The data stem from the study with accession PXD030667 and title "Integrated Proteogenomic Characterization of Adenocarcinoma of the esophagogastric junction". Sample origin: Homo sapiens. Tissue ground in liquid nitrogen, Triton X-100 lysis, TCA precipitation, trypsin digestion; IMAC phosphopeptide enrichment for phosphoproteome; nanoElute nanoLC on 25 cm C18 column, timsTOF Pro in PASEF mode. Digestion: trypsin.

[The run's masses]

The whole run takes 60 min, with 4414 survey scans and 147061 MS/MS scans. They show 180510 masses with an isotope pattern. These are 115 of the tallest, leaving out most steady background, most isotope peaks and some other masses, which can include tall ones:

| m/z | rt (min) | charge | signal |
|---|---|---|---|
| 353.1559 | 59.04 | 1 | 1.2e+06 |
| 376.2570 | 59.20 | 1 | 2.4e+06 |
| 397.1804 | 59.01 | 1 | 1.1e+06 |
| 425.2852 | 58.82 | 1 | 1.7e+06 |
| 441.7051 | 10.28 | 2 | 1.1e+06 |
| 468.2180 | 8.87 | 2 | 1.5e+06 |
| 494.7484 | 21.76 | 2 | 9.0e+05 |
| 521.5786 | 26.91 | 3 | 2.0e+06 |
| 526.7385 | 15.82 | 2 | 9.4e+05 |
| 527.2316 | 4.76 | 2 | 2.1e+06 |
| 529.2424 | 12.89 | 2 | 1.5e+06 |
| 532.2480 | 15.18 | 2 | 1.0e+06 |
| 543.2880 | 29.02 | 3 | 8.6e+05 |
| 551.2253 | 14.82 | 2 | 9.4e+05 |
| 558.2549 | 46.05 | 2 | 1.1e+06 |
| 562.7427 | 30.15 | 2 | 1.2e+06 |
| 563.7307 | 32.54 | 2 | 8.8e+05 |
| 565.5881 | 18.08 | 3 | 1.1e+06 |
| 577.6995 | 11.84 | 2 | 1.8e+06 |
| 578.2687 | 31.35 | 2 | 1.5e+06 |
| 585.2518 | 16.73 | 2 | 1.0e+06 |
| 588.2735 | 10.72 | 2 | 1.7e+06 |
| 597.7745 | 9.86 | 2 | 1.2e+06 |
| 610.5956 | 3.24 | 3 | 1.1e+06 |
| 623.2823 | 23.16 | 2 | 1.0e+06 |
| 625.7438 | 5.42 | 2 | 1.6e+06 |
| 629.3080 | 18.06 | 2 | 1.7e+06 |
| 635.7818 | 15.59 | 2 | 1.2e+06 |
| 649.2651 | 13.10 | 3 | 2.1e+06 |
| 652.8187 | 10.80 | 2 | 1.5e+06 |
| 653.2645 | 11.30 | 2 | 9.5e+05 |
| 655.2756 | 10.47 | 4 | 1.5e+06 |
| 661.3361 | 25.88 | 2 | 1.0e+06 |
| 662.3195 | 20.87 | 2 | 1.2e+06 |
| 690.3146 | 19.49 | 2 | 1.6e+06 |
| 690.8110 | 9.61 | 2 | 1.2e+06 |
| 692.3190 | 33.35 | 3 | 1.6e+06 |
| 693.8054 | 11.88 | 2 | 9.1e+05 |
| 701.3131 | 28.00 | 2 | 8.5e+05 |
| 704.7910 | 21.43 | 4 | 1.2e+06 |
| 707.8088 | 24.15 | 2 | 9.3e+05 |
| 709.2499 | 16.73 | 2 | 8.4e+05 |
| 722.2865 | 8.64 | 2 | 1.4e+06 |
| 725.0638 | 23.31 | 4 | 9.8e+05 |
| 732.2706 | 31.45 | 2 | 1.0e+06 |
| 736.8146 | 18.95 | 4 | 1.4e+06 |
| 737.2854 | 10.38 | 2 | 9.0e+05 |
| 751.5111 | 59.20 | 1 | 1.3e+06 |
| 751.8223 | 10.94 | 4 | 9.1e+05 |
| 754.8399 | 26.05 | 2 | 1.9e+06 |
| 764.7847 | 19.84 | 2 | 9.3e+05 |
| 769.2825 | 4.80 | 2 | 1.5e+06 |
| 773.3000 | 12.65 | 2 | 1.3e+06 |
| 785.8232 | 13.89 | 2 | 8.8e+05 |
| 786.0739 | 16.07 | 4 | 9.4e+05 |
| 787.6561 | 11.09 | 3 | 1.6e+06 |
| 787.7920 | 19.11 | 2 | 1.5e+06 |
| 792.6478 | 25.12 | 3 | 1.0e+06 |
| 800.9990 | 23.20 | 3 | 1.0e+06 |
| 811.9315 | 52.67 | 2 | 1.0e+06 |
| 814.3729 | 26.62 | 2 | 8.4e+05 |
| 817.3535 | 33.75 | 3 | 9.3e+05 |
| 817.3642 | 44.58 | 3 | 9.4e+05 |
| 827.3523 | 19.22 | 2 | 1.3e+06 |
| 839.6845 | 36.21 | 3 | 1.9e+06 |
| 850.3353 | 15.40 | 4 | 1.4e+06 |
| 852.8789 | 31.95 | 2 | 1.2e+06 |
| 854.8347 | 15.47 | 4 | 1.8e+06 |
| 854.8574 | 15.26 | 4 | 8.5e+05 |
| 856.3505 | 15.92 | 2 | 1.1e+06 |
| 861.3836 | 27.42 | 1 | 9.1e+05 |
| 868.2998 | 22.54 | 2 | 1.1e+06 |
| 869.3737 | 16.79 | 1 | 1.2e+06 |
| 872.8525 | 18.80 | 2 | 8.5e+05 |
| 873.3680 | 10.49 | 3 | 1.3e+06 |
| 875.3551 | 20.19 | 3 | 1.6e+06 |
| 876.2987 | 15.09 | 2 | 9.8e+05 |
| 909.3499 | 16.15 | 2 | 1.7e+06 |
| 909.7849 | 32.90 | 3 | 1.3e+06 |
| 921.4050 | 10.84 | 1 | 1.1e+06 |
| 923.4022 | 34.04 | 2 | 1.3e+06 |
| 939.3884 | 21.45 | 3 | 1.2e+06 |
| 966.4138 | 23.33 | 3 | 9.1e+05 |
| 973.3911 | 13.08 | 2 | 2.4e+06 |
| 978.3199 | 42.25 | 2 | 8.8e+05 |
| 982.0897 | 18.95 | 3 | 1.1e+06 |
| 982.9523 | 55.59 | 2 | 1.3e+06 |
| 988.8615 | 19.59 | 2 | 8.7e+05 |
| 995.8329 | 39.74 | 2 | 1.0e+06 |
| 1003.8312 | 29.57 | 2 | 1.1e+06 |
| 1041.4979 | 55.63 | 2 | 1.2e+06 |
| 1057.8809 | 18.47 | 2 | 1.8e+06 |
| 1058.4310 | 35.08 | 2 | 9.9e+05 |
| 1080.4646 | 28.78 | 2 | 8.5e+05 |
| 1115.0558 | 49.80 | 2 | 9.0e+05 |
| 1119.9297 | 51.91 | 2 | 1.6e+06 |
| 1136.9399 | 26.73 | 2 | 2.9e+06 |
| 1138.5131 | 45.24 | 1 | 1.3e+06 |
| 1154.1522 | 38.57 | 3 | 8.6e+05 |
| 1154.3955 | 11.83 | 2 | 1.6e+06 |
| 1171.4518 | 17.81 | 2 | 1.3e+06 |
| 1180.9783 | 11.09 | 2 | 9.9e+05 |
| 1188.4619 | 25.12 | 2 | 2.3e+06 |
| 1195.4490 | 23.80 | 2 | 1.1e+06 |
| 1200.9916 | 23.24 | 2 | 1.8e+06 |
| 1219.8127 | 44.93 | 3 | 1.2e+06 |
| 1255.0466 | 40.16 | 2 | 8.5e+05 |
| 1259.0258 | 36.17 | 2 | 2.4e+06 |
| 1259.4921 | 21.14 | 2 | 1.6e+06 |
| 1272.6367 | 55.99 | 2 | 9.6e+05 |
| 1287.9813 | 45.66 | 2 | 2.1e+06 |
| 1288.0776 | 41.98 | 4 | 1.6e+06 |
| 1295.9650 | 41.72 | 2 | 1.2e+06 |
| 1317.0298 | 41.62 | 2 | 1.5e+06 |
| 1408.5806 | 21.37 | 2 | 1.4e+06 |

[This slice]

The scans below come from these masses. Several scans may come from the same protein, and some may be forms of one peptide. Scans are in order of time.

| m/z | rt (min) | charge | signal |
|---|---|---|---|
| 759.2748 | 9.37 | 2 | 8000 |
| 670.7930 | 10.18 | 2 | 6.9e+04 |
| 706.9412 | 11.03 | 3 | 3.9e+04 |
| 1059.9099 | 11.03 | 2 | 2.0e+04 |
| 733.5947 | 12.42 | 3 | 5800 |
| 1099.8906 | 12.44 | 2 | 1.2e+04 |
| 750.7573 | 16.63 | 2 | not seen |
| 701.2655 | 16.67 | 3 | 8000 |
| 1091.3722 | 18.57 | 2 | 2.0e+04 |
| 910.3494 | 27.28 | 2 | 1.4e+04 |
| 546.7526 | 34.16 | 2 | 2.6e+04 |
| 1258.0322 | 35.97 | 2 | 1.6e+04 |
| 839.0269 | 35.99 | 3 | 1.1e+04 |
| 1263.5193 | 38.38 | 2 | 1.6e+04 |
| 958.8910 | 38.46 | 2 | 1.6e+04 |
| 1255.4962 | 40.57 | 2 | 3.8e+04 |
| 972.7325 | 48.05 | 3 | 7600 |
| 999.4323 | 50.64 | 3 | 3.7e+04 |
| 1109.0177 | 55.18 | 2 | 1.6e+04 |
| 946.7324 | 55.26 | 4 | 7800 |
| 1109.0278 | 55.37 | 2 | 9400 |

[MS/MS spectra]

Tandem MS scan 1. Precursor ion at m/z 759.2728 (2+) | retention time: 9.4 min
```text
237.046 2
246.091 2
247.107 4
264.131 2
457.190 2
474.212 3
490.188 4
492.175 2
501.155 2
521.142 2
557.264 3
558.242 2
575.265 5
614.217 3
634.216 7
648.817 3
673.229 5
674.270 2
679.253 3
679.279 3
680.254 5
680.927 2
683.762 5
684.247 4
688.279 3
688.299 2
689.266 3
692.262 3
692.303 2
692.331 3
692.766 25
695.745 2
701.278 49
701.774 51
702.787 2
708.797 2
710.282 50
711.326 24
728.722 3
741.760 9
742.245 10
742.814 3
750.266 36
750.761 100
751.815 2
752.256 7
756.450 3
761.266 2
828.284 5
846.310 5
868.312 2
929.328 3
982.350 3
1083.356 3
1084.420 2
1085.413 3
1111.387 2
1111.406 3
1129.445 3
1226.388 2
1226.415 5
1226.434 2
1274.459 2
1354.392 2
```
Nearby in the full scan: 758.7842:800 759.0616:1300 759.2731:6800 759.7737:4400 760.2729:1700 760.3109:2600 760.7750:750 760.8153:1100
Matched peaks:
264.131	a2
474.212	y4-H3PO4
575.265	y5-H3PO4
710.282	prec-H3PO4^2+
750.266	prec-H2O^2+
750.761	prec-NH3^2+
828.284	b7-NH3
929.328	b8-NH3
982.350	y8
1111.387	y9
1226.415	y10
1354.392	b11-NH3
Best hit: QYDEDGHTS[Phospho]EEK (0.85)
Source protein: Kinesin light chain 4 (KLC4, Q9NSK0)

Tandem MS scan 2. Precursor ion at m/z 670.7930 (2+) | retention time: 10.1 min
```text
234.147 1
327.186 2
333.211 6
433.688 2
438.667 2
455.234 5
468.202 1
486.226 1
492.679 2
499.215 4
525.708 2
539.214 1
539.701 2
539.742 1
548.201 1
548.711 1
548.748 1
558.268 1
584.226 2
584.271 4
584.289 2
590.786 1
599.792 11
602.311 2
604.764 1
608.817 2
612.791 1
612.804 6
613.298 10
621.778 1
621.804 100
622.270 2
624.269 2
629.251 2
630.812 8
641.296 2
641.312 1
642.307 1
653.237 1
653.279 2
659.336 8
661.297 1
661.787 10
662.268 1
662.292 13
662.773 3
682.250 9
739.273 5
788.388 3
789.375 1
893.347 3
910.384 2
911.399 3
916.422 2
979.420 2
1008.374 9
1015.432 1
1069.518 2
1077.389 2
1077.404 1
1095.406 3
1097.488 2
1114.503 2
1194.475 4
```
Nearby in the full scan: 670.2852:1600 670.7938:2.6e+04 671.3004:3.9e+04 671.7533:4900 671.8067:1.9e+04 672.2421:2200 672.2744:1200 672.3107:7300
Matched peaks:
333.211	y3
438.667	b8-NH3^2+
455.234	b4-H3PO4
499.215	b10-H3PO4^2+
548.201	b10^2+
548.748	b11-H3PO4^2+
584.226	y11-NH3^2+
584.271	b5-H3PO4
602.311	y6
621.804	prec-H3PO4^2+
641.296	b6-H3PO4
642.307	y7-NH3
659.336	y7
661.787	prec-H2O^2+
662.292	prec-H2O^2+ isotope
682.250	b5
739.273	b6
893.347	b8
910.384	b9-H3PO4
916.422	y9
1008.374	b9
1077.404	b10-H2O
1095.406	b10
1194.475	b11
Best hit: RTS[Phospho]QEGPGDSVK (0.70); alternatively RT[Phospho]SQEGPGDSVK (0.25)
Source protein: Kinesin light chain 4 (KLC4, Q9NSK0)

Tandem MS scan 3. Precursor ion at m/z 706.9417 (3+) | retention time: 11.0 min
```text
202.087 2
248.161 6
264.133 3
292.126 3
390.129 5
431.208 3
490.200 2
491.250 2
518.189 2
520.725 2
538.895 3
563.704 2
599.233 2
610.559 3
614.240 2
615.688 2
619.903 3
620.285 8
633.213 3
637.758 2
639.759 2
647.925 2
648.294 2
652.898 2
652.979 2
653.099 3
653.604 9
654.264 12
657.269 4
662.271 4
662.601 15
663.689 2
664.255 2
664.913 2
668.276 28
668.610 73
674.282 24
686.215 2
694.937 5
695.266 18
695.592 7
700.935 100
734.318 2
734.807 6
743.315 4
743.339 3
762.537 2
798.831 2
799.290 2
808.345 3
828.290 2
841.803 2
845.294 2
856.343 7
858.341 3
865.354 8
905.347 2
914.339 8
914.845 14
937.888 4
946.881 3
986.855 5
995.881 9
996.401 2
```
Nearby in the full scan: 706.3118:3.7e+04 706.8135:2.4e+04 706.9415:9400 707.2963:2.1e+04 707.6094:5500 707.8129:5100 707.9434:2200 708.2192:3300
Matched peaks:
248.161	y2
264.133	a2
292.126	b2
390.129	b3-NH3
491.250	y5
518.189	b4-H2O
620.285	y6
633.213	b5-H2O
637.758	y11^2+
664.255	y17^3+
674.282	prec-H3PO4^3+
686.215	b11^2+
700.935	prec-H2O^3+
734.807	y13^2+
743.315	y14-H3PO4^2+
828.290	b7-NH3
845.294	b7
865.354	y16-H3PO4^2+
905.347	y16-H2O^2+
914.339	y16^2+
914.845	y16^2+ isotope
946.881	y17-H3PO4^2+
986.855	b17^2+
995.881	y17^2+
Best hit: QYDEDGHTS[Phospho]EEKEGDATK (0.60); alternatively QYDEDGHT[Phospho]SEEKEGDATK (0.40)
Source protein: Kinesin light chain 4 (KLC4, Q9NSK0)

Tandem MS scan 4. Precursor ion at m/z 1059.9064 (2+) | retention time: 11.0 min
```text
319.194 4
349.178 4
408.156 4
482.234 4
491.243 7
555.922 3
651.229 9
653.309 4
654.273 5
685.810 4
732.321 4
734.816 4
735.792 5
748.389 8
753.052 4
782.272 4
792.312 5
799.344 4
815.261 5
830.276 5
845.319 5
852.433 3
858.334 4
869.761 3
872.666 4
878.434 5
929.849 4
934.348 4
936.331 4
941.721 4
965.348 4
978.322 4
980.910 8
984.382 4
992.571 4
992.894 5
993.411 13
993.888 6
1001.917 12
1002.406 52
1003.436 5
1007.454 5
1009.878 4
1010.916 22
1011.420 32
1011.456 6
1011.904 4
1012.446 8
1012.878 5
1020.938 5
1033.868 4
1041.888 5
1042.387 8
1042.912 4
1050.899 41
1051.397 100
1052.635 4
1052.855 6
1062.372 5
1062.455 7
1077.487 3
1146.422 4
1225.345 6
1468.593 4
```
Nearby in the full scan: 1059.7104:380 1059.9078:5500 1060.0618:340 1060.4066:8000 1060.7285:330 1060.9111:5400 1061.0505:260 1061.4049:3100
Matched peaks:
319.194	y3
491.243	y5
651.229	b5
685.810	y13-H3PO4^2+
748.389	y7
792.312	y14^2+
845.319	b7
936.331	b16^2+
1010.916	prec-H3PO4^2+
1011.420	prec-H3PO4^2+ isotope
1050.899	prec-H2O^2+
1051.397	prec-NH3^2+
1225.345	b10-NH3
1468.593	y13
Best hit: QYDEDGHTS[Phospho]EEKEGDATK (0.60); alternatively QYDEDGHT[Phospho]SEEKEGDATK (0.30)
Source protein: Kinesin light chain 4 (KLC4, Q9NSK0)

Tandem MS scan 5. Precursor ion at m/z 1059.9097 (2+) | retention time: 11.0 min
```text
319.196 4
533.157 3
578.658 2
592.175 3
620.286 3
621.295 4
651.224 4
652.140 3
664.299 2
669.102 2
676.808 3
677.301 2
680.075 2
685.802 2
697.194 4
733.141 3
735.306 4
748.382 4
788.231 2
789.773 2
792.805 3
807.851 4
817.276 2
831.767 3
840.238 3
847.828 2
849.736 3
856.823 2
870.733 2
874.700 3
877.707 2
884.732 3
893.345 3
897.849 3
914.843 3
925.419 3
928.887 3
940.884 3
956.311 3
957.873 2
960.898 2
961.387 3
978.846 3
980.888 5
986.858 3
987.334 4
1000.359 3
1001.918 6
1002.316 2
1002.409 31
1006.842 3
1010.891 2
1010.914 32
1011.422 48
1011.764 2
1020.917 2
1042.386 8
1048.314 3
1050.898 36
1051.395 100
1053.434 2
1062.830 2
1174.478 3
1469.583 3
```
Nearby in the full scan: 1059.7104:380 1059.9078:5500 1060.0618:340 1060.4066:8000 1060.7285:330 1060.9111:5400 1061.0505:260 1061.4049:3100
Matched peaks:
319.196	y3
620.286	y6
651.224	b5
748.382	y7
807.851	y15-H3PO4^2+
847.828	y15-H2O^2+
856.823	y15^2+
986.858	b17^2+
1010.914	prec-H3PO4^2+
1011.422	prec-H3PO4^2+ isotope
1050.898	prec-H2O^2+
1051.395	prec-NH3^2+
Best hit: QYDEDGHTS[Phospho]EEKEGDATK (0.60); alternatively QYDEDGHT[Phospho]SEEKEGDATK (0.30)
Source protein: Kinesin light chain 4 (KLC4, Q9NSK0)

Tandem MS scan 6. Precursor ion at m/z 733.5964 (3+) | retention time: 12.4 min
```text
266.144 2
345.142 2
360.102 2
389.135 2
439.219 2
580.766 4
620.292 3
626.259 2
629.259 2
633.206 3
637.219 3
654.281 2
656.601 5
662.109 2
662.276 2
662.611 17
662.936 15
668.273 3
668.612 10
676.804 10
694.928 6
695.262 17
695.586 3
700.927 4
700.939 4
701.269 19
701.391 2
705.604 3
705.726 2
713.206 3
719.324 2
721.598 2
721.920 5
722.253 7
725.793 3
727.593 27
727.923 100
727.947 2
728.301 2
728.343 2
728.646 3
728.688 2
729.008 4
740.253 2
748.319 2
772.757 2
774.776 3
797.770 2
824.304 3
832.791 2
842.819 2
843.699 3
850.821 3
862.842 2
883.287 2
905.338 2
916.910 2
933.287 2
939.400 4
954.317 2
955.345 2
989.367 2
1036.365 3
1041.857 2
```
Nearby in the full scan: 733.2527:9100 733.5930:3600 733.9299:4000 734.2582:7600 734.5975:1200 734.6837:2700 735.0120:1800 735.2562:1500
Matched peaks:
345.142	internal-GDAT
360.102	internal-DED
439.219	y8^2+
620.292	y6
633.206	b5-H2O
700.939	prec-H3PO4^3+
725.793	y13-H3PO4^2+
727.593	prec-H2O^3+
727.923	prec-NH3^3+
774.776	y13^2+
883.287	b14^2+
905.338	y16-H3PO4^2+
954.317	y16^2+
Best hit: QYDEDGHT[Phospho]S[Phospho]EEKEGDATK (0.80)
Source protein: Kinesin light chain 4 (KLC4, Q9NSK0), if the peptide is right

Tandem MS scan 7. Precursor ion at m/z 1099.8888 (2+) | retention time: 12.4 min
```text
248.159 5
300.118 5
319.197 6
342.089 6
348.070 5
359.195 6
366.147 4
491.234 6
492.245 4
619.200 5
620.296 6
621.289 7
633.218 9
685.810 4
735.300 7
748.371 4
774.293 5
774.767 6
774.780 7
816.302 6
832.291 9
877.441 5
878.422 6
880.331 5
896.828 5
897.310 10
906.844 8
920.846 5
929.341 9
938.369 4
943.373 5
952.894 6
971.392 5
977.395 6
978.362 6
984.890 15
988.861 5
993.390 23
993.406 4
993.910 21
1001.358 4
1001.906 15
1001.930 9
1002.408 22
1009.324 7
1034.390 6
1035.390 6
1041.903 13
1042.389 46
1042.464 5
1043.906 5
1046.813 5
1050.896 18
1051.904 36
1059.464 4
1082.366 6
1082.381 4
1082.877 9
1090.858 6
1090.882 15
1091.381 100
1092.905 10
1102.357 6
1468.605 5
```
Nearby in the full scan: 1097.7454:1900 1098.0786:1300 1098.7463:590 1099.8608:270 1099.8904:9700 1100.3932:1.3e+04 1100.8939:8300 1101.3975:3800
Matched peaks:
248.159	y2
319.197	y3
620.296	y6
633.218	b5-H2O
748.371	y7
774.780	y13^2+
832.291	y14^2+
877.441	y8
896.828	y15^2+
1050.896	prec-H3PO4^2+
1090.882	prec-H2O^2+
1091.381	prec-NH3^2+
Best hit: QYDEDGHT[Phospho]S[Phospho]EEKEGDATK (0.70); alternatively QY[Phospho]DEDGHTS[Phospho]EEKEGDATK (0.10)
Source protein: Kinesin light chain 4 (KLC4, Q9NSK0)

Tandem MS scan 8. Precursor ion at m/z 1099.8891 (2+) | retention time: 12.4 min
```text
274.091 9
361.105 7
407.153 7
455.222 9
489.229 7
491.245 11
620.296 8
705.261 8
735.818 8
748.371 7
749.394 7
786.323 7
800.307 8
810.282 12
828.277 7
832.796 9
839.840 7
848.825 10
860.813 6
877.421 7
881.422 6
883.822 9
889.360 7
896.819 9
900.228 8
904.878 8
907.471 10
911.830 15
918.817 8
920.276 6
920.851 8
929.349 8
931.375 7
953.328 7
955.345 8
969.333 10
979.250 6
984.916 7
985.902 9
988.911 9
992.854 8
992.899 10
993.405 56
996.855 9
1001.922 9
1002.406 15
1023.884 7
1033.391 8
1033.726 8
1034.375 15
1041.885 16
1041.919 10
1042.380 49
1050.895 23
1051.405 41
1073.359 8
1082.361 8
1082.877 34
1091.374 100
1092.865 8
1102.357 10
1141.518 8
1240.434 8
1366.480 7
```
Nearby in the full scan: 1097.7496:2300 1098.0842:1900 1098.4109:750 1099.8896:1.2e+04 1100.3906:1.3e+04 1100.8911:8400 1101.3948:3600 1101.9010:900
Matched peaks:
407.153	b3
491.245	y5
620.296	y6
748.371	y7
828.277	b7-NH3
877.421	y8
896.819	y15^2+
1050.895	prec-H3PO4^2+
1051.405	prec-H3PO4^2+ isotope
1091.374	prec-NH3^2+
Best hit: QYDEDGHT[Phospho]S[Phospho]EEKEGDATK (0.90)
Source protein: Kinesin light chain 4 (KLC4, Q9NSK0)

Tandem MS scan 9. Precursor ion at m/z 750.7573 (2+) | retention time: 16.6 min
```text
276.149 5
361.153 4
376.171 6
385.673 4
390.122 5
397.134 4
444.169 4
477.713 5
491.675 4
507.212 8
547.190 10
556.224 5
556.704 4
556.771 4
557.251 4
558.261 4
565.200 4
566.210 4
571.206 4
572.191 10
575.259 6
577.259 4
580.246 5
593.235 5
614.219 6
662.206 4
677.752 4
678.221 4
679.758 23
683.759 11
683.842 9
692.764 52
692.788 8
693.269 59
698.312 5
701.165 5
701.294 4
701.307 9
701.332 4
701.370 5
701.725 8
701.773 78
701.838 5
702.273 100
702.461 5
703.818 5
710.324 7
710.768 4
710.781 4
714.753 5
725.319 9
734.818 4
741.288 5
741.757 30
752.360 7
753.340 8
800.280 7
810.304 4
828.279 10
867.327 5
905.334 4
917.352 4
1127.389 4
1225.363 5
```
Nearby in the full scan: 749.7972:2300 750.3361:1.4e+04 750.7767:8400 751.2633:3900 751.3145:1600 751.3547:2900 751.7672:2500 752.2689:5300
Matched peaks:
390.122	b3
491.675	y8^2+
507.212	y9-H3PO4^2+
547.190	y9-H2O^2+
572.191	y4
575.259	y5-H3PO4
701.773	prec-H3PO4^2+
702.273	prec-H3PO4^2+ isotope
741.757	prec-H2O^2+
800.280	a7
810.304	y6
828.279	b7
867.327	y7
1127.389	b10-H3PO4
1225.363	b10
Best hit: [Gln->pyro-Glu]-QYDEDGHTS[Phospho]EEK (0.75); alternatively [Gln->pyro-Glu]-QYDEDGHT[Phospho]SEEK (0.25)
Source protein: Kinesin light chain 4 (KLC4, Q9NSK0)

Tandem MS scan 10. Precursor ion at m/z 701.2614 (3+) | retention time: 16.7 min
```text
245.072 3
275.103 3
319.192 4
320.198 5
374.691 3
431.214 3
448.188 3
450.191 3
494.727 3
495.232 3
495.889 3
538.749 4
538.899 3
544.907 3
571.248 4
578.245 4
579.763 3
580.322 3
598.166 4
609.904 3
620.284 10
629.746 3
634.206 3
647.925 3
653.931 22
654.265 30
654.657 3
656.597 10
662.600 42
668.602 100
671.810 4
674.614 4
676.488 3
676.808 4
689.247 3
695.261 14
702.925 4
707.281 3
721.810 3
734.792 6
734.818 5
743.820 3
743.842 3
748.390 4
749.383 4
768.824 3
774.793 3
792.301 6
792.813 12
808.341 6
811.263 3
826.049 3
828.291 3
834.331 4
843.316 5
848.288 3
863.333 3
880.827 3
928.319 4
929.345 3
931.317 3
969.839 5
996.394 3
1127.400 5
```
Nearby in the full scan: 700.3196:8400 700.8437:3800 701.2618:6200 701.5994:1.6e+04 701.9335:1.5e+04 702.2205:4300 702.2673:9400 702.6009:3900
Matched peaks:
275.103	b2
319.192	y3
374.691	y7^2+
494.727	y9-H2O^2+
495.232	y9-NH3^2+
609.904	y16^3+
620.284	y6
634.206	b5
668.602	prec-H3PO4^3+
695.261	prec-H2O^3+
734.792	y13^2+
748.390	y7
792.301	y14^2+
811.263	b7-NH3
828.291	b7
843.316	b15-H3PO4^2+
929.345	b8
969.839	b17-NH3^2+
1127.400	b10-H3PO4
Best hit: [Gln->pyro-Glu]-QYDEDGHTS[Phospho]EEKEGDATK (0.55); alternatively [Gln->pyro-Glu]-QYDEDGHT[Phospho]SEEKEGDATK (0.40)
Source protein: Kinesin light chain 4 (KLC4, Q9NSK0)

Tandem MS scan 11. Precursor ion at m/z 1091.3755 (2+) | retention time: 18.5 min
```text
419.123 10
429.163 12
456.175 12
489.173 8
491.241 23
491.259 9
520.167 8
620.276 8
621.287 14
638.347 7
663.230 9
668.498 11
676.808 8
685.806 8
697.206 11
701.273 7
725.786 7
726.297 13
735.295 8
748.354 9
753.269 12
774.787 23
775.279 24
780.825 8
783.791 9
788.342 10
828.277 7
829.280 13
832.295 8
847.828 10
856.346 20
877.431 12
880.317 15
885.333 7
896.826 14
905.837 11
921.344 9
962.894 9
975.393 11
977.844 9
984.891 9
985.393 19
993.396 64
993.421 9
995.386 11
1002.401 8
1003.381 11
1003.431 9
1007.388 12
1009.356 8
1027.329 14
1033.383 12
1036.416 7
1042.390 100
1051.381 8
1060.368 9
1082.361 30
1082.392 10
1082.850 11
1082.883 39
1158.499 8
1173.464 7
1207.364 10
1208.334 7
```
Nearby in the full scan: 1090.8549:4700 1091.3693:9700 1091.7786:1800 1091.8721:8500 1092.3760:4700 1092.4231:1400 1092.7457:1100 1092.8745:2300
Compared with scan 8, this peptide measures about 17.03 Da lighter. Shared peaks include that scan's y5, y8 and y15^2+.
Matched peaks:
491.241	y5
620.276	y6
725.786	y13-H3PO4^2+
774.787	y13^2+
828.277	b7
832.295	y14^2+
847.828	y15-H3PO4^2+
877.431	y8
896.826	y15^2+
1042.390	prec-H3PO4^2+
1082.361	prec-H2O^2+
1082.883	prec-NH3^2+
1173.464	y10
1207.364	b10-H3PO4
Best hit: [Gln->pyro-Glu]-QYDEDGHT[Phospho]S[Phospho]EEKEGDATK (0.90)
Source protein: Kinesin light chain 4 (KLC4, Q9NSK0)

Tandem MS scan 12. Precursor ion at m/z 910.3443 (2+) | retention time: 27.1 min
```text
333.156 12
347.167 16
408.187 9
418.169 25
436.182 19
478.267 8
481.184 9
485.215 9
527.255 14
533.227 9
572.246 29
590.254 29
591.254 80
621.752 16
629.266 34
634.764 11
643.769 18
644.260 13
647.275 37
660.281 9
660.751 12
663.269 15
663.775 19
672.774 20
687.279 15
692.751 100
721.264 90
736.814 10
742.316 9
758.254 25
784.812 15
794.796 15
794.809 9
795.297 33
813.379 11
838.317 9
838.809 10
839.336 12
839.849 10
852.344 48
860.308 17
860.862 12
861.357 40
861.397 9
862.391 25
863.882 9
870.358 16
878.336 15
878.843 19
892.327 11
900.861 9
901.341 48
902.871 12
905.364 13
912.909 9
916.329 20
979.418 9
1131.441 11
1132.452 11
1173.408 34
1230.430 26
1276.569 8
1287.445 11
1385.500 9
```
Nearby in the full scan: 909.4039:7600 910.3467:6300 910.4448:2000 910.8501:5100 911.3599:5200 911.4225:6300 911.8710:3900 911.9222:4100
Matched peaks:
347.167	y3
408.187	a5
418.169	b5-H2O
436.182	b5
527.255	y5-CH4SO
533.227	b6
572.246	b7-H2O
590.254	b7
591.254	y5
629.266	b8-H2O
643.769	y13-H3PO4^2+
647.275	b8
660.281	y6-H3PO4
660.751	y13-CH4SO^2+
692.751	y13^2+
721.264	y14^2+
758.254	y6
794.796	y15^2+
795.297	y7-CH4SO
838.317	y16^2+
861.357	prec-H3PO4^2+
878.336	prec-CH4SO^2+
878.843	prec-CH4SO^2+ isotope
901.341	prec-H2O^2+
916.329	y8
1131.441	b13-H3PO4
1132.452	y11-H3PO4
1173.408	y10
1230.430	y11
1287.445	y12
Best hit: SGSFGPGGPC[Carbamidomethyl]GTS[Phospho]PM[Oxidation]DGR (0.98)
Source protein: Rho guanine nucleotide exchange factor 17 (ARHGEF17, Q96PE2)

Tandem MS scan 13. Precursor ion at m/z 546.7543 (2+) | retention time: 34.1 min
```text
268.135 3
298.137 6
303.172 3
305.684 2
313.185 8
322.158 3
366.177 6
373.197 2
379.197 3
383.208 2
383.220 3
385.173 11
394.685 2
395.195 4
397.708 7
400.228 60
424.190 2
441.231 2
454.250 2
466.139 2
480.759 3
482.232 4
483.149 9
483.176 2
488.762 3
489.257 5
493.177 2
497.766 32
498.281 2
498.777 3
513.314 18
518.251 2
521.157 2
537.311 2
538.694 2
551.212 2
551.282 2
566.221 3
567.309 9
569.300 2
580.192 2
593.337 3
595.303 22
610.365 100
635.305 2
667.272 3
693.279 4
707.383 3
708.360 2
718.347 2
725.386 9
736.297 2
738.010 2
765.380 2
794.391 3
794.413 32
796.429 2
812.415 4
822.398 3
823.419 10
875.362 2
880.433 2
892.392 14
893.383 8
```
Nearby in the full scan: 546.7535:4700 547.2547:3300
Matched peaks:
303.172	y2
305.684	y5^2+
383.208	y3-NH3
385.173	b4-H3PO4
397.708	y7-H3PO4^2+
400.228	y3
454.250	y8-H3PO4^2+
482.232	b5-H3PO4
483.149	b4
497.766	prec-H3PO4^2+
513.314	y4
580.192	b5
593.337	y5-NH3
595.303	b6-H3PO4
610.365	y5
693.279	b6
707.383	y6-H2O
708.360	y6-NH3
725.386	y6
794.413	y7-H3PO4
875.362	y7-NH3
892.392	y7
Best hit: SLS[Phospho]DPIPQR (0.99)
Source protein: Rho guanine nucleotide exchange factor 17 (ARHGEF17, Q96PE2)

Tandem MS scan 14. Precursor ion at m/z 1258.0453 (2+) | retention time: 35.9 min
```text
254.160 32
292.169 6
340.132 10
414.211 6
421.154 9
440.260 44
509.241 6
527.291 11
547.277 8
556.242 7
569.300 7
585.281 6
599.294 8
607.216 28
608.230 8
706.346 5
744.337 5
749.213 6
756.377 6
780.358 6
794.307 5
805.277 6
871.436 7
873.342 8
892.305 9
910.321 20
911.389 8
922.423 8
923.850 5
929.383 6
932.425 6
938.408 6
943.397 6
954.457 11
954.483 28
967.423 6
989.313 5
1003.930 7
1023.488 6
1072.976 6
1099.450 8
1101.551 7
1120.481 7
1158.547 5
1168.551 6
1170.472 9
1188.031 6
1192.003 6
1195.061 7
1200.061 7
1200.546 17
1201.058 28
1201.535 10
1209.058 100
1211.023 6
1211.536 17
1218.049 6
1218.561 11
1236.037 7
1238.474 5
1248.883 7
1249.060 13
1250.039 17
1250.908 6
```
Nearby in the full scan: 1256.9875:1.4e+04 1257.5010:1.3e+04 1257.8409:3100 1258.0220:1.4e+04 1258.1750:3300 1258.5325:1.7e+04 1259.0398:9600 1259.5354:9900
Matched peaks:
254.160	b2
421.154	b3
440.260	y4
509.241	b5-H3PO4
569.300	y5
607.216	b5
805.277	b7-H2O
892.305	b8-H2O
910.321	b8
954.483	y9
1003.930	y20-NH3^2+
1209.058	prec-H3PO4^2+
1249.060	prec-H2O^2+
Best hit: RPS[Phospho]ADSESPGTPSPDGAAWEPPAR (0.90)
Source protein: Rho guanine nucleotide exchange factor 17 (ARHGEF17, Q96PE2)

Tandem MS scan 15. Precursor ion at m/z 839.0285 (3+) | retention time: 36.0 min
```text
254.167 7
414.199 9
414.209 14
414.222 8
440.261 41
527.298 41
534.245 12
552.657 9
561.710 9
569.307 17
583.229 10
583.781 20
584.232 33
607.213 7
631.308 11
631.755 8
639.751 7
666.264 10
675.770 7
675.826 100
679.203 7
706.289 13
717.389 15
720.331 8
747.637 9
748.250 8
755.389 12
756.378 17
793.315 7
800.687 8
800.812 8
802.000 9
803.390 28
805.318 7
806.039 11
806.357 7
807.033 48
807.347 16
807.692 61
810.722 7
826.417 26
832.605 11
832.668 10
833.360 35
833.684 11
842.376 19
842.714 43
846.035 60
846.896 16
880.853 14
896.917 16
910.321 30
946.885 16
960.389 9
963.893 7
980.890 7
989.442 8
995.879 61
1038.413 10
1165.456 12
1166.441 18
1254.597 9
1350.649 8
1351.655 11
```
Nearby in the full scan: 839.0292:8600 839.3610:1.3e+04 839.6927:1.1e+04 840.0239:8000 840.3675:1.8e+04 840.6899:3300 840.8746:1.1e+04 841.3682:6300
Matched peaks:
440.261	y4
534.245	b11-H3PO4^2+
569.307	y5
583.229	b11^2+
583.781	y11^2+
607.213	b5
631.755	b12^2+
666.264	b13-H2O^2+
675.826	y13^2+
755.389	y6
800.812	b16-H2O^2+
803.390	y16^2+
826.417	y7
833.360	prec-NH3^3+
846.896	y17^2+
880.853	b18^2+
910.321	b8
989.442	b20-H3PO4^2+
1038.413	b20^2+
1165.456	b11
1350.649	y13
1351.655	y13 isotope
Best hit: RPS[Phospho]ADSESPGTPSPDGAAWEPPAR (0.45); alternatively RPSADS[Phospho]ESPGTPSPDGAAWEPPAR (0.25); alternatively RPSADSES[Phospho]PGTPSPDGAAWEPPAR (0.15)
Source protein: Rho guanine nucleotide exchange factor 17 (ARHGEF17, Q96PE2)

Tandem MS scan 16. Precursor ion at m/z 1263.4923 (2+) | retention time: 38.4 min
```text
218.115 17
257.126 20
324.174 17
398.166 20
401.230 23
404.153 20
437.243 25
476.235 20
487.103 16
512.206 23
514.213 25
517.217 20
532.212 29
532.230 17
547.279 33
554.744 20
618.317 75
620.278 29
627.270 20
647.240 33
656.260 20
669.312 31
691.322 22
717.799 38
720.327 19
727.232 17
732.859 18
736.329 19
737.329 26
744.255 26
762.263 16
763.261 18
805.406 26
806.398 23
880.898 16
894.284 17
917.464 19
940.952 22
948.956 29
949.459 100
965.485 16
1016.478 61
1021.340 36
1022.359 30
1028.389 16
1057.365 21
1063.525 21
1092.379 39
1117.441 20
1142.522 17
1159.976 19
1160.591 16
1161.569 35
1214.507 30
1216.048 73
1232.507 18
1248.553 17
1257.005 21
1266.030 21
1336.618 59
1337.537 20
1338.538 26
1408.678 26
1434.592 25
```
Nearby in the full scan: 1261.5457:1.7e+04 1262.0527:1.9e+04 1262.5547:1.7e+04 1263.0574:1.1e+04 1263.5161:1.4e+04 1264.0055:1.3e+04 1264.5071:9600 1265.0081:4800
Matched peaks:
404.153	b4
532.212	b5
547.279	y5
618.317	y6
620.278	y12-H3PO4^2+
647.240	b6
717.799	y13^2+
744.255	b7-H2O
762.263	b7
1016.478	y9
1021.340	b10
1092.379	b11
1142.522	y11-H3PO4
1214.507	prec-H3PO4^2+
1336.618	y13-H3PO4
1337.537	y12
1338.538	y12 isotope
1434.592	y13
Best hit: M[Oxidation]GAQQDDGSDAPPGS[Phospho]PDWAGDVTR (0.90)
Source protein: Rho guanine nucleotide exchange factor 17 (ARHGEF17, Q96PE2)

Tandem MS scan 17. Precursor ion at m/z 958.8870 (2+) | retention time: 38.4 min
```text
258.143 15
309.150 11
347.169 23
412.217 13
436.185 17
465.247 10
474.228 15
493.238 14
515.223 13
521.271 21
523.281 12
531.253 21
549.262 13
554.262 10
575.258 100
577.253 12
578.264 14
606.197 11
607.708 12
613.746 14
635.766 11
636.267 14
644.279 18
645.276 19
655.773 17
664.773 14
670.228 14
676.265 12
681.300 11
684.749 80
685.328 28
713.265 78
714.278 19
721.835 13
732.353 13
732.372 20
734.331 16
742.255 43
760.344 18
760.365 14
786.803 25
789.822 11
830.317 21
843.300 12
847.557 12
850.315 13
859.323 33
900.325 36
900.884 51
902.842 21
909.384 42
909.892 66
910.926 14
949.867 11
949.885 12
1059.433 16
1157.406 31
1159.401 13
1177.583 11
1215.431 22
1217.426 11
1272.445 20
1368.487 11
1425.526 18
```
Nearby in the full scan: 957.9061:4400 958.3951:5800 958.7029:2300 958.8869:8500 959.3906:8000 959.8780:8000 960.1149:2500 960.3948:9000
Matched peaks:
258.143	b3
347.169	y3
474.228	b5-H2O
521.271	a6
531.253	b6-H2O
549.262	b6
575.258	y5
607.708	y11^2+
635.766	y13-H3PO4^2+
636.267	y13-H3PO4^2+ isotope
644.279	y6-H3PO4
684.749	y13^2+
685.328	b8-H2O
713.265	y14^2+
742.255	y6
760.365	b9
786.803	y15^2+
830.317	y16^2+
843.300	y7
850.315	y17-NH3^2+
900.325	y8
909.892	prec-H3PO4^2+
949.885	prec-H2O^2+
1059.433	y10-H3PO4
1157.406	y10
1368.487	y13
1425.526	y14
Best hit: LSGSFGPGGPC[Carbamidomethyl]GTS[Phospho]PMDGR (0.98)
Source protein: Rho guanine nucleotide exchange factor 17 (ARHGEF17, Q96PE2)

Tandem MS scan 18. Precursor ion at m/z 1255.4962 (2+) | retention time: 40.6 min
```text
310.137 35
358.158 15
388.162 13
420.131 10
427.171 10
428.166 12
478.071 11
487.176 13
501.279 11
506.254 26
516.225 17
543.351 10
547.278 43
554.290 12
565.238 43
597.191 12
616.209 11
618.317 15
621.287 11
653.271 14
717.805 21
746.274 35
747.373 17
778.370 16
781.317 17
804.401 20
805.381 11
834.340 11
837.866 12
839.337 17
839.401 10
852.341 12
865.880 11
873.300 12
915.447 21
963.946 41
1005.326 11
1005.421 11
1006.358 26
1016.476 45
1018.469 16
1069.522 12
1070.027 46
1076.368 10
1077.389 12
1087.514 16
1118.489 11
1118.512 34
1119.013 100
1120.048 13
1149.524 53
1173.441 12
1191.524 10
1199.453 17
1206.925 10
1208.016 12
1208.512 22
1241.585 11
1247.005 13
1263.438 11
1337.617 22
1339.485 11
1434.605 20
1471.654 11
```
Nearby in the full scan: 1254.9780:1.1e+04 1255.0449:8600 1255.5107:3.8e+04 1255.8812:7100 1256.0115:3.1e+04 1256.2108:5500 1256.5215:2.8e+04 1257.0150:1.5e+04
Relative to scan 16, the neutral mass is about 15.99 Da lighter. Shared peaks include that scan's y5, y6, y9, y13 and y13^2+. Moved by the same mass: scan 16's b4 to 388.162, b5 to 516.225, b7 to 746.274.
Matched peaks:
388.162	b4
487.176	internal-QQDD
516.225	b5
547.278	y5
618.317	y6
717.805	y13^2+
746.274	b7
804.401	y7
805.381	y16-H3PO4^2+
873.300	b9-NH3
1016.476	y9
1173.441	b12
1247.005	prec-NH3^2+
1434.605	y13
Best hit: MGAQQDDGSDAPPGS[Phospho]PDWAGDVTR (0.90)
Source protein: Rho guanine nucleotide exchange factor 17 (ARHGEF17, Q96PE2)

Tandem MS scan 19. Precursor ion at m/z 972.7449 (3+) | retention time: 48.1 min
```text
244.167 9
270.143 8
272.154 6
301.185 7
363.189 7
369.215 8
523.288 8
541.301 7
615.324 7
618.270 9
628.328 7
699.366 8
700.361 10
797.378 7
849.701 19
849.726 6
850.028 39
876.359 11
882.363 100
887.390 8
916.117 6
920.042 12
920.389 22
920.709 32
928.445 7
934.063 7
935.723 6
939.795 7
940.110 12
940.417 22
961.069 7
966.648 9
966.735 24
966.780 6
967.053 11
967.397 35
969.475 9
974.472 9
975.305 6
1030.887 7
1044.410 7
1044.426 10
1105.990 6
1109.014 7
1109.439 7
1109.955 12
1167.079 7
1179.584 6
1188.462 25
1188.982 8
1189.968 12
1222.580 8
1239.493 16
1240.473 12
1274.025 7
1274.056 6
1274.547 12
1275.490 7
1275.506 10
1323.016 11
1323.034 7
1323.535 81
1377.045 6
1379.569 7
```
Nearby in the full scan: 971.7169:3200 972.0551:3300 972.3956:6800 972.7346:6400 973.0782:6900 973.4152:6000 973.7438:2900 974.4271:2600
Matched peaks:
244.167	a3
363.189	y3
369.215	b4
523.288	b6-H2O
541.301	b6
618.270	y6-H3PO4
628.328	b7
699.366	b8
882.363	y25^3+
966.735	prec-H2O^3+
967.053	prec-NH3^3+
1109.439	y20^2+
1188.462	y22^2+
1274.056	y25-H3PO4^2+
1274.547	y25-H3PO4^2+ isotope
1323.034	y25^2+
1379.569	y26^2+
Best hit: TGLPATSAMDEGLTSGHSDWSVGS[Phospho]EESK (0.30); alternatively TGLPATSAMDEGLTSGHSDWS[Phospho]VGSEESK (0.20); alternatively TGLPATSAMDEGLTSGHS[Phospho]DWSVGSEESK (0.20); alternatively TGLPATSAMDEGLTS[Phospho]GHSDWSVGSEESK (0.10)
Source protein: Rho guanine nucleotide exchange factor 17 (ARHGEF17, Q96PE2), if the peptide is right

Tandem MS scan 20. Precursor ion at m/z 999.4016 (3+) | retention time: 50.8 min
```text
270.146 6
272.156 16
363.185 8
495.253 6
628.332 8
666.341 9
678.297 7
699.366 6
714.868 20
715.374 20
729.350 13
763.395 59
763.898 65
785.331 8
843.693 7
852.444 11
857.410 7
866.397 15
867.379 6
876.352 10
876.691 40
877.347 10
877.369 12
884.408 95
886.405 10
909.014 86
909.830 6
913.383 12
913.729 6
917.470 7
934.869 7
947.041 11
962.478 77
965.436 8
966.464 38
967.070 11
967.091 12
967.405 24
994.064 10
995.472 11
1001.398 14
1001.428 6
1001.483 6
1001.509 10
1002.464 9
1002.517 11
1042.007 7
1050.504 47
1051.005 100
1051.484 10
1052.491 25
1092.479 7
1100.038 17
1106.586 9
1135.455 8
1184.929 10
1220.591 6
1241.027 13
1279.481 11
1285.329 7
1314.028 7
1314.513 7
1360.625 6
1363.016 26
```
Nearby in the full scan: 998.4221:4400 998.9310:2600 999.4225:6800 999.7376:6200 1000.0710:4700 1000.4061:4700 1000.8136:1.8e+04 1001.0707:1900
Matched peaks:
272.156	b3
363.185	y3
628.332	b7
699.366	b8
909.014	y25^3+
1184.929	y21^2+
1314.028	y25-H3PO4^2+
1314.513	y24^2+
1363.016	y25^2+
Best hit: TGLPATSAMDEGLTSGHS[Phospho]DWS[Phospho]VGSEESK (0.20); alternatively TGLPATSAMDEGLTSGHSDWS[Phospho]VGS[Phospho]EESK (0.15); alternatively TGLPATSAMDEGLTSGHS[Phospho]DWSVGS[Phospho]EESK (0.05)
Source protein: Rho guanine nucleotide exchange factor 17 (ARHGEF17, Q96PE2), if the peptide is right

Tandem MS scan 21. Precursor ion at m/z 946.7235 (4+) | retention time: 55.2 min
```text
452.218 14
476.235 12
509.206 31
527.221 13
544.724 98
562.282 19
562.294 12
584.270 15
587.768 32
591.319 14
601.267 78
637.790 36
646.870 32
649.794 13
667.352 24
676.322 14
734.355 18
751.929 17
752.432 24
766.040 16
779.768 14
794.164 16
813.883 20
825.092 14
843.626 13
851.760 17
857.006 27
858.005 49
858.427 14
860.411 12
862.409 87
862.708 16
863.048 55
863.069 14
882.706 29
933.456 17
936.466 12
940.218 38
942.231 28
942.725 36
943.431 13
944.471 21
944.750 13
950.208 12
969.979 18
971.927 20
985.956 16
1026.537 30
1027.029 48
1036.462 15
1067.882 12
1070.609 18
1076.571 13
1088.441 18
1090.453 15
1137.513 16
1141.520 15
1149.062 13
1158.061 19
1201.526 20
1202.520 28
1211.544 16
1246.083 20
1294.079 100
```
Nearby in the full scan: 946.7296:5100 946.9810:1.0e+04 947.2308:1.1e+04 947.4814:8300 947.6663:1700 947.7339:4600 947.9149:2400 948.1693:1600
Matched peaks:
452.218	b5-NH3
584.270	b6
646.870	y13^2+
751.929	y15^2+
752.432	y15^2+ isotope
857.006	y17^2+
942.231	prec-H2O^4+
971.927	b20^2+
1036.462	b21^2+
1070.609	y21^2+
1141.520	b23^2+
Best hit: GSNPLDGRDS[Phospho]PSAGGPVGQLEPIPIPAPASPGTRPTLK (0.50)
Source protein: Rho guanine nucleotide exchange factor 17 (ARHGEF17, Q96PE2), if the peptide is right

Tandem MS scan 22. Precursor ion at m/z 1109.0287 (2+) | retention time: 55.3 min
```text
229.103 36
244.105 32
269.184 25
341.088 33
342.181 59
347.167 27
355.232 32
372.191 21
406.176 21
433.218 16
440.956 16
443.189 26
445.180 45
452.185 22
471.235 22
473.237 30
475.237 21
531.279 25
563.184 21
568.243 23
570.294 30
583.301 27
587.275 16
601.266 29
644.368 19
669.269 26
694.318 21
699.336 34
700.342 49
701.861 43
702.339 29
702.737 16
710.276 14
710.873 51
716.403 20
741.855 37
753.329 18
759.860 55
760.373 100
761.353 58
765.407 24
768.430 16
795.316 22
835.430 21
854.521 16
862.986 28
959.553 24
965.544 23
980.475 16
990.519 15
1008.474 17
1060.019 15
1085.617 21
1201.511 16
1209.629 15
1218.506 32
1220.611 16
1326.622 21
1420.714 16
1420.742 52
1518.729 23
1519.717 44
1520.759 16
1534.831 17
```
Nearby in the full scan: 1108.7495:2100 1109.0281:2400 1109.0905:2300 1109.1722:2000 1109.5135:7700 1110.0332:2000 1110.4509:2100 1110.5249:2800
Matched peaks:
342.181	internal-PML
531.279	y4
568.243	b5-H2O
644.368	y5
699.336	b6
702.339	y12-H2O^2+
710.873	y13-H3PO4^2+
759.860	y13^2+
854.521	y7
965.544	y8-H2O
980.475	b9
1420.742	y13-H3PO4
1518.729	y13
Best hit: EVEPMLPPSSS[Phospho]EPILVEQR (0.50); alternatively EVEPMLPPSS[Phospho]SEPILVEQR (0.25); alternatively EVEPMLPPS[Phospho]SSEPILVEQR (0.10)
Source protein: Rho guanine nucleotide exchange factor 17 (ARHGEF17, Q96PE2)

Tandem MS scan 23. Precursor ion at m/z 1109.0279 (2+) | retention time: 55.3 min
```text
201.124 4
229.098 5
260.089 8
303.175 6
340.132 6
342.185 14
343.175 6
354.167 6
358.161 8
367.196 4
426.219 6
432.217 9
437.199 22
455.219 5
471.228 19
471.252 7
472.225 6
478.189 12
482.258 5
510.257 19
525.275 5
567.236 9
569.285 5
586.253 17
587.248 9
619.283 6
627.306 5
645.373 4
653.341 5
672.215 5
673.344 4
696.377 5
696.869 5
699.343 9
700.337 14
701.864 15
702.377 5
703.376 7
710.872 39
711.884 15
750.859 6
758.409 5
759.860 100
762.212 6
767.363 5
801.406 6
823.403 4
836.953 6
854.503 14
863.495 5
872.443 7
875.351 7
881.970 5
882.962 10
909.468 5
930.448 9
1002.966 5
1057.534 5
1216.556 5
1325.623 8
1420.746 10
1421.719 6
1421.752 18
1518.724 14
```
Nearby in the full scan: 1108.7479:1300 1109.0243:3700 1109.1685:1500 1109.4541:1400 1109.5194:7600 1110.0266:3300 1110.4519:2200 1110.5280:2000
Matched peaks:
201.124	a2
229.098	internal-PM
303.175	y2
342.185	internal-PML
358.161	b3
432.217	y3
437.199	b4-H2O
455.219	b4
471.228	internal-EPML
586.253	b5
619.283	y10^2+
699.343	b6
710.872	y13-H3PO4^2+
750.859	y13-H2O^2+
759.860	y13^2+
854.503	y7
930.448	y16^2+
1420.746	y13-H3PO4
1518.724	y13
Best hit: EVEPMLPPSSS[Phospho]EPILVEQR (0.40); alternatively EVEPMLPPSS[Phospho]SEPILVEQR (0.30); alternatively EVEPMLPPS[Phospho]SSEPILVEQR (0.20)
Source protein: Rho guanine nucleotide exchange factor 17 (ARHGEF17, Q96PE2)

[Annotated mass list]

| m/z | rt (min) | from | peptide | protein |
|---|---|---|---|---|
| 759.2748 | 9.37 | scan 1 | QYDEDGHTS[Phospho]EEK | KLC4 |
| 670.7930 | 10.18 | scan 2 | RTS[Phospho]QEGPGDSVK (site uncertain) | KLC4 |
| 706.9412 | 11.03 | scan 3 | QYDEDGHTS[Phospho]EEKEGDATK (site uncertain) | KLC4 |
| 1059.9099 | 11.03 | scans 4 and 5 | QYDEDGHTS[Phospho]EEKEGDATK (site uncertain) | KLC4 |
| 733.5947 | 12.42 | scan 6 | QYDEDGHT[Phospho]S[Phospho]EEKEGDATK (uncertain) | KLC4, if the peptide is right |
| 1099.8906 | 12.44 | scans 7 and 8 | QYDEDGHT[Phospho]S[Phospho]EEKEGDATK | KLC4 |
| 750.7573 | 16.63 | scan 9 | [Gln->pyro-Glu]-QYDEDGHTS[Phospho]EEK (site uncertain) | KLC4 |
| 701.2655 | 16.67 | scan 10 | [Gln->pyro-Glu]-QYDEDGHTS[Phospho]EEKEGDATK (site uncertain) | KLC4 |
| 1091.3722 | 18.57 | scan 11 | [Gln->pyro-Glu]-QYDEDGHT[Phospho]S[Phospho]EEKEGDATK | KLC4 |
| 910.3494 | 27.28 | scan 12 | SGSFGPGGPC[Carbamidomethyl]GTS[Phospho]PM[Oxidation]DGR | ARHGEF17 |
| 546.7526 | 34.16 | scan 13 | SLS[Phospho]DPIPQR | ARHGEF17 |
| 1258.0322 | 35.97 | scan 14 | RPS[Phospho]ADSESPGTPSPDGAAWEPPAR | ARHGEF17 |
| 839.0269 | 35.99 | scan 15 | RPS[Phospho]ADSESPGTPSPDGAAWEPPAR (site uncertain) | ARHGEF17 |
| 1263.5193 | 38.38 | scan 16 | M[Oxidation]GAQQDDGSDAPPGS[Phospho]PDWAGDVTR | ARHGEF17 |
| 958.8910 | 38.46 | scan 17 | LSGSFGPGGPC[Carbamidomethyl]GTS[Phospho]PMDGR | ARHGEF17 |
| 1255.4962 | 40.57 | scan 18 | MGAQQDDGSDAPPGS[Phospho]PDWAGDVTR | ARHGEF17 |
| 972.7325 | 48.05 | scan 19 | TGLPATSAMDEGLTSGHSDWSVGS[Phospho]EESK (only a guess) | ARHGEF17, if the peptide is right |
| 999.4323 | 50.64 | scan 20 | TGLPATSAMDEGLTSGHS[Phospho]DWS[Phospho]VGSEESK (only a guess) | ARHGEF17, if the peptide is right |
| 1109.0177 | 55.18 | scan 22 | EVEPMLPPSSS[Phospho]EPILVEQR (site uncertain) | ARHGEF17 |
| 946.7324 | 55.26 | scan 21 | GSNPLDGRDS[Phospho]PSAGGPVGQLEPIPIPAPASPGTRPTLK (uncertain) | ARHGEF17, if the peptide is right |
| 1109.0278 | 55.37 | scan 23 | EVEPMLPPSSS[Phospho]EPILVEQR (site uncertain) | ARHGEF17 |

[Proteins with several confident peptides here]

- Scans 1, 2, 3, 4, 5, 7, 8, 9, 10 and 11: 3 peptides of Kinesin light chain 4 (KLC4, Q9NSK0). These scans cover residues 155-172 and 517-528 of its 619 residues. Scan 6 may belong here too.
- Scans 12, 13, 14, 15, 16, 17, 18, 22 and 23: 6 peptides of Rho guanine nucleotide exchange factor 17 (ARHGEF17, Q96PE2). These scans cover residues 140-163, 605-628, 733-741, 852-870 and 1693-1711 of its 2063 residues. Scans 19, 20 and 21 may belong here too.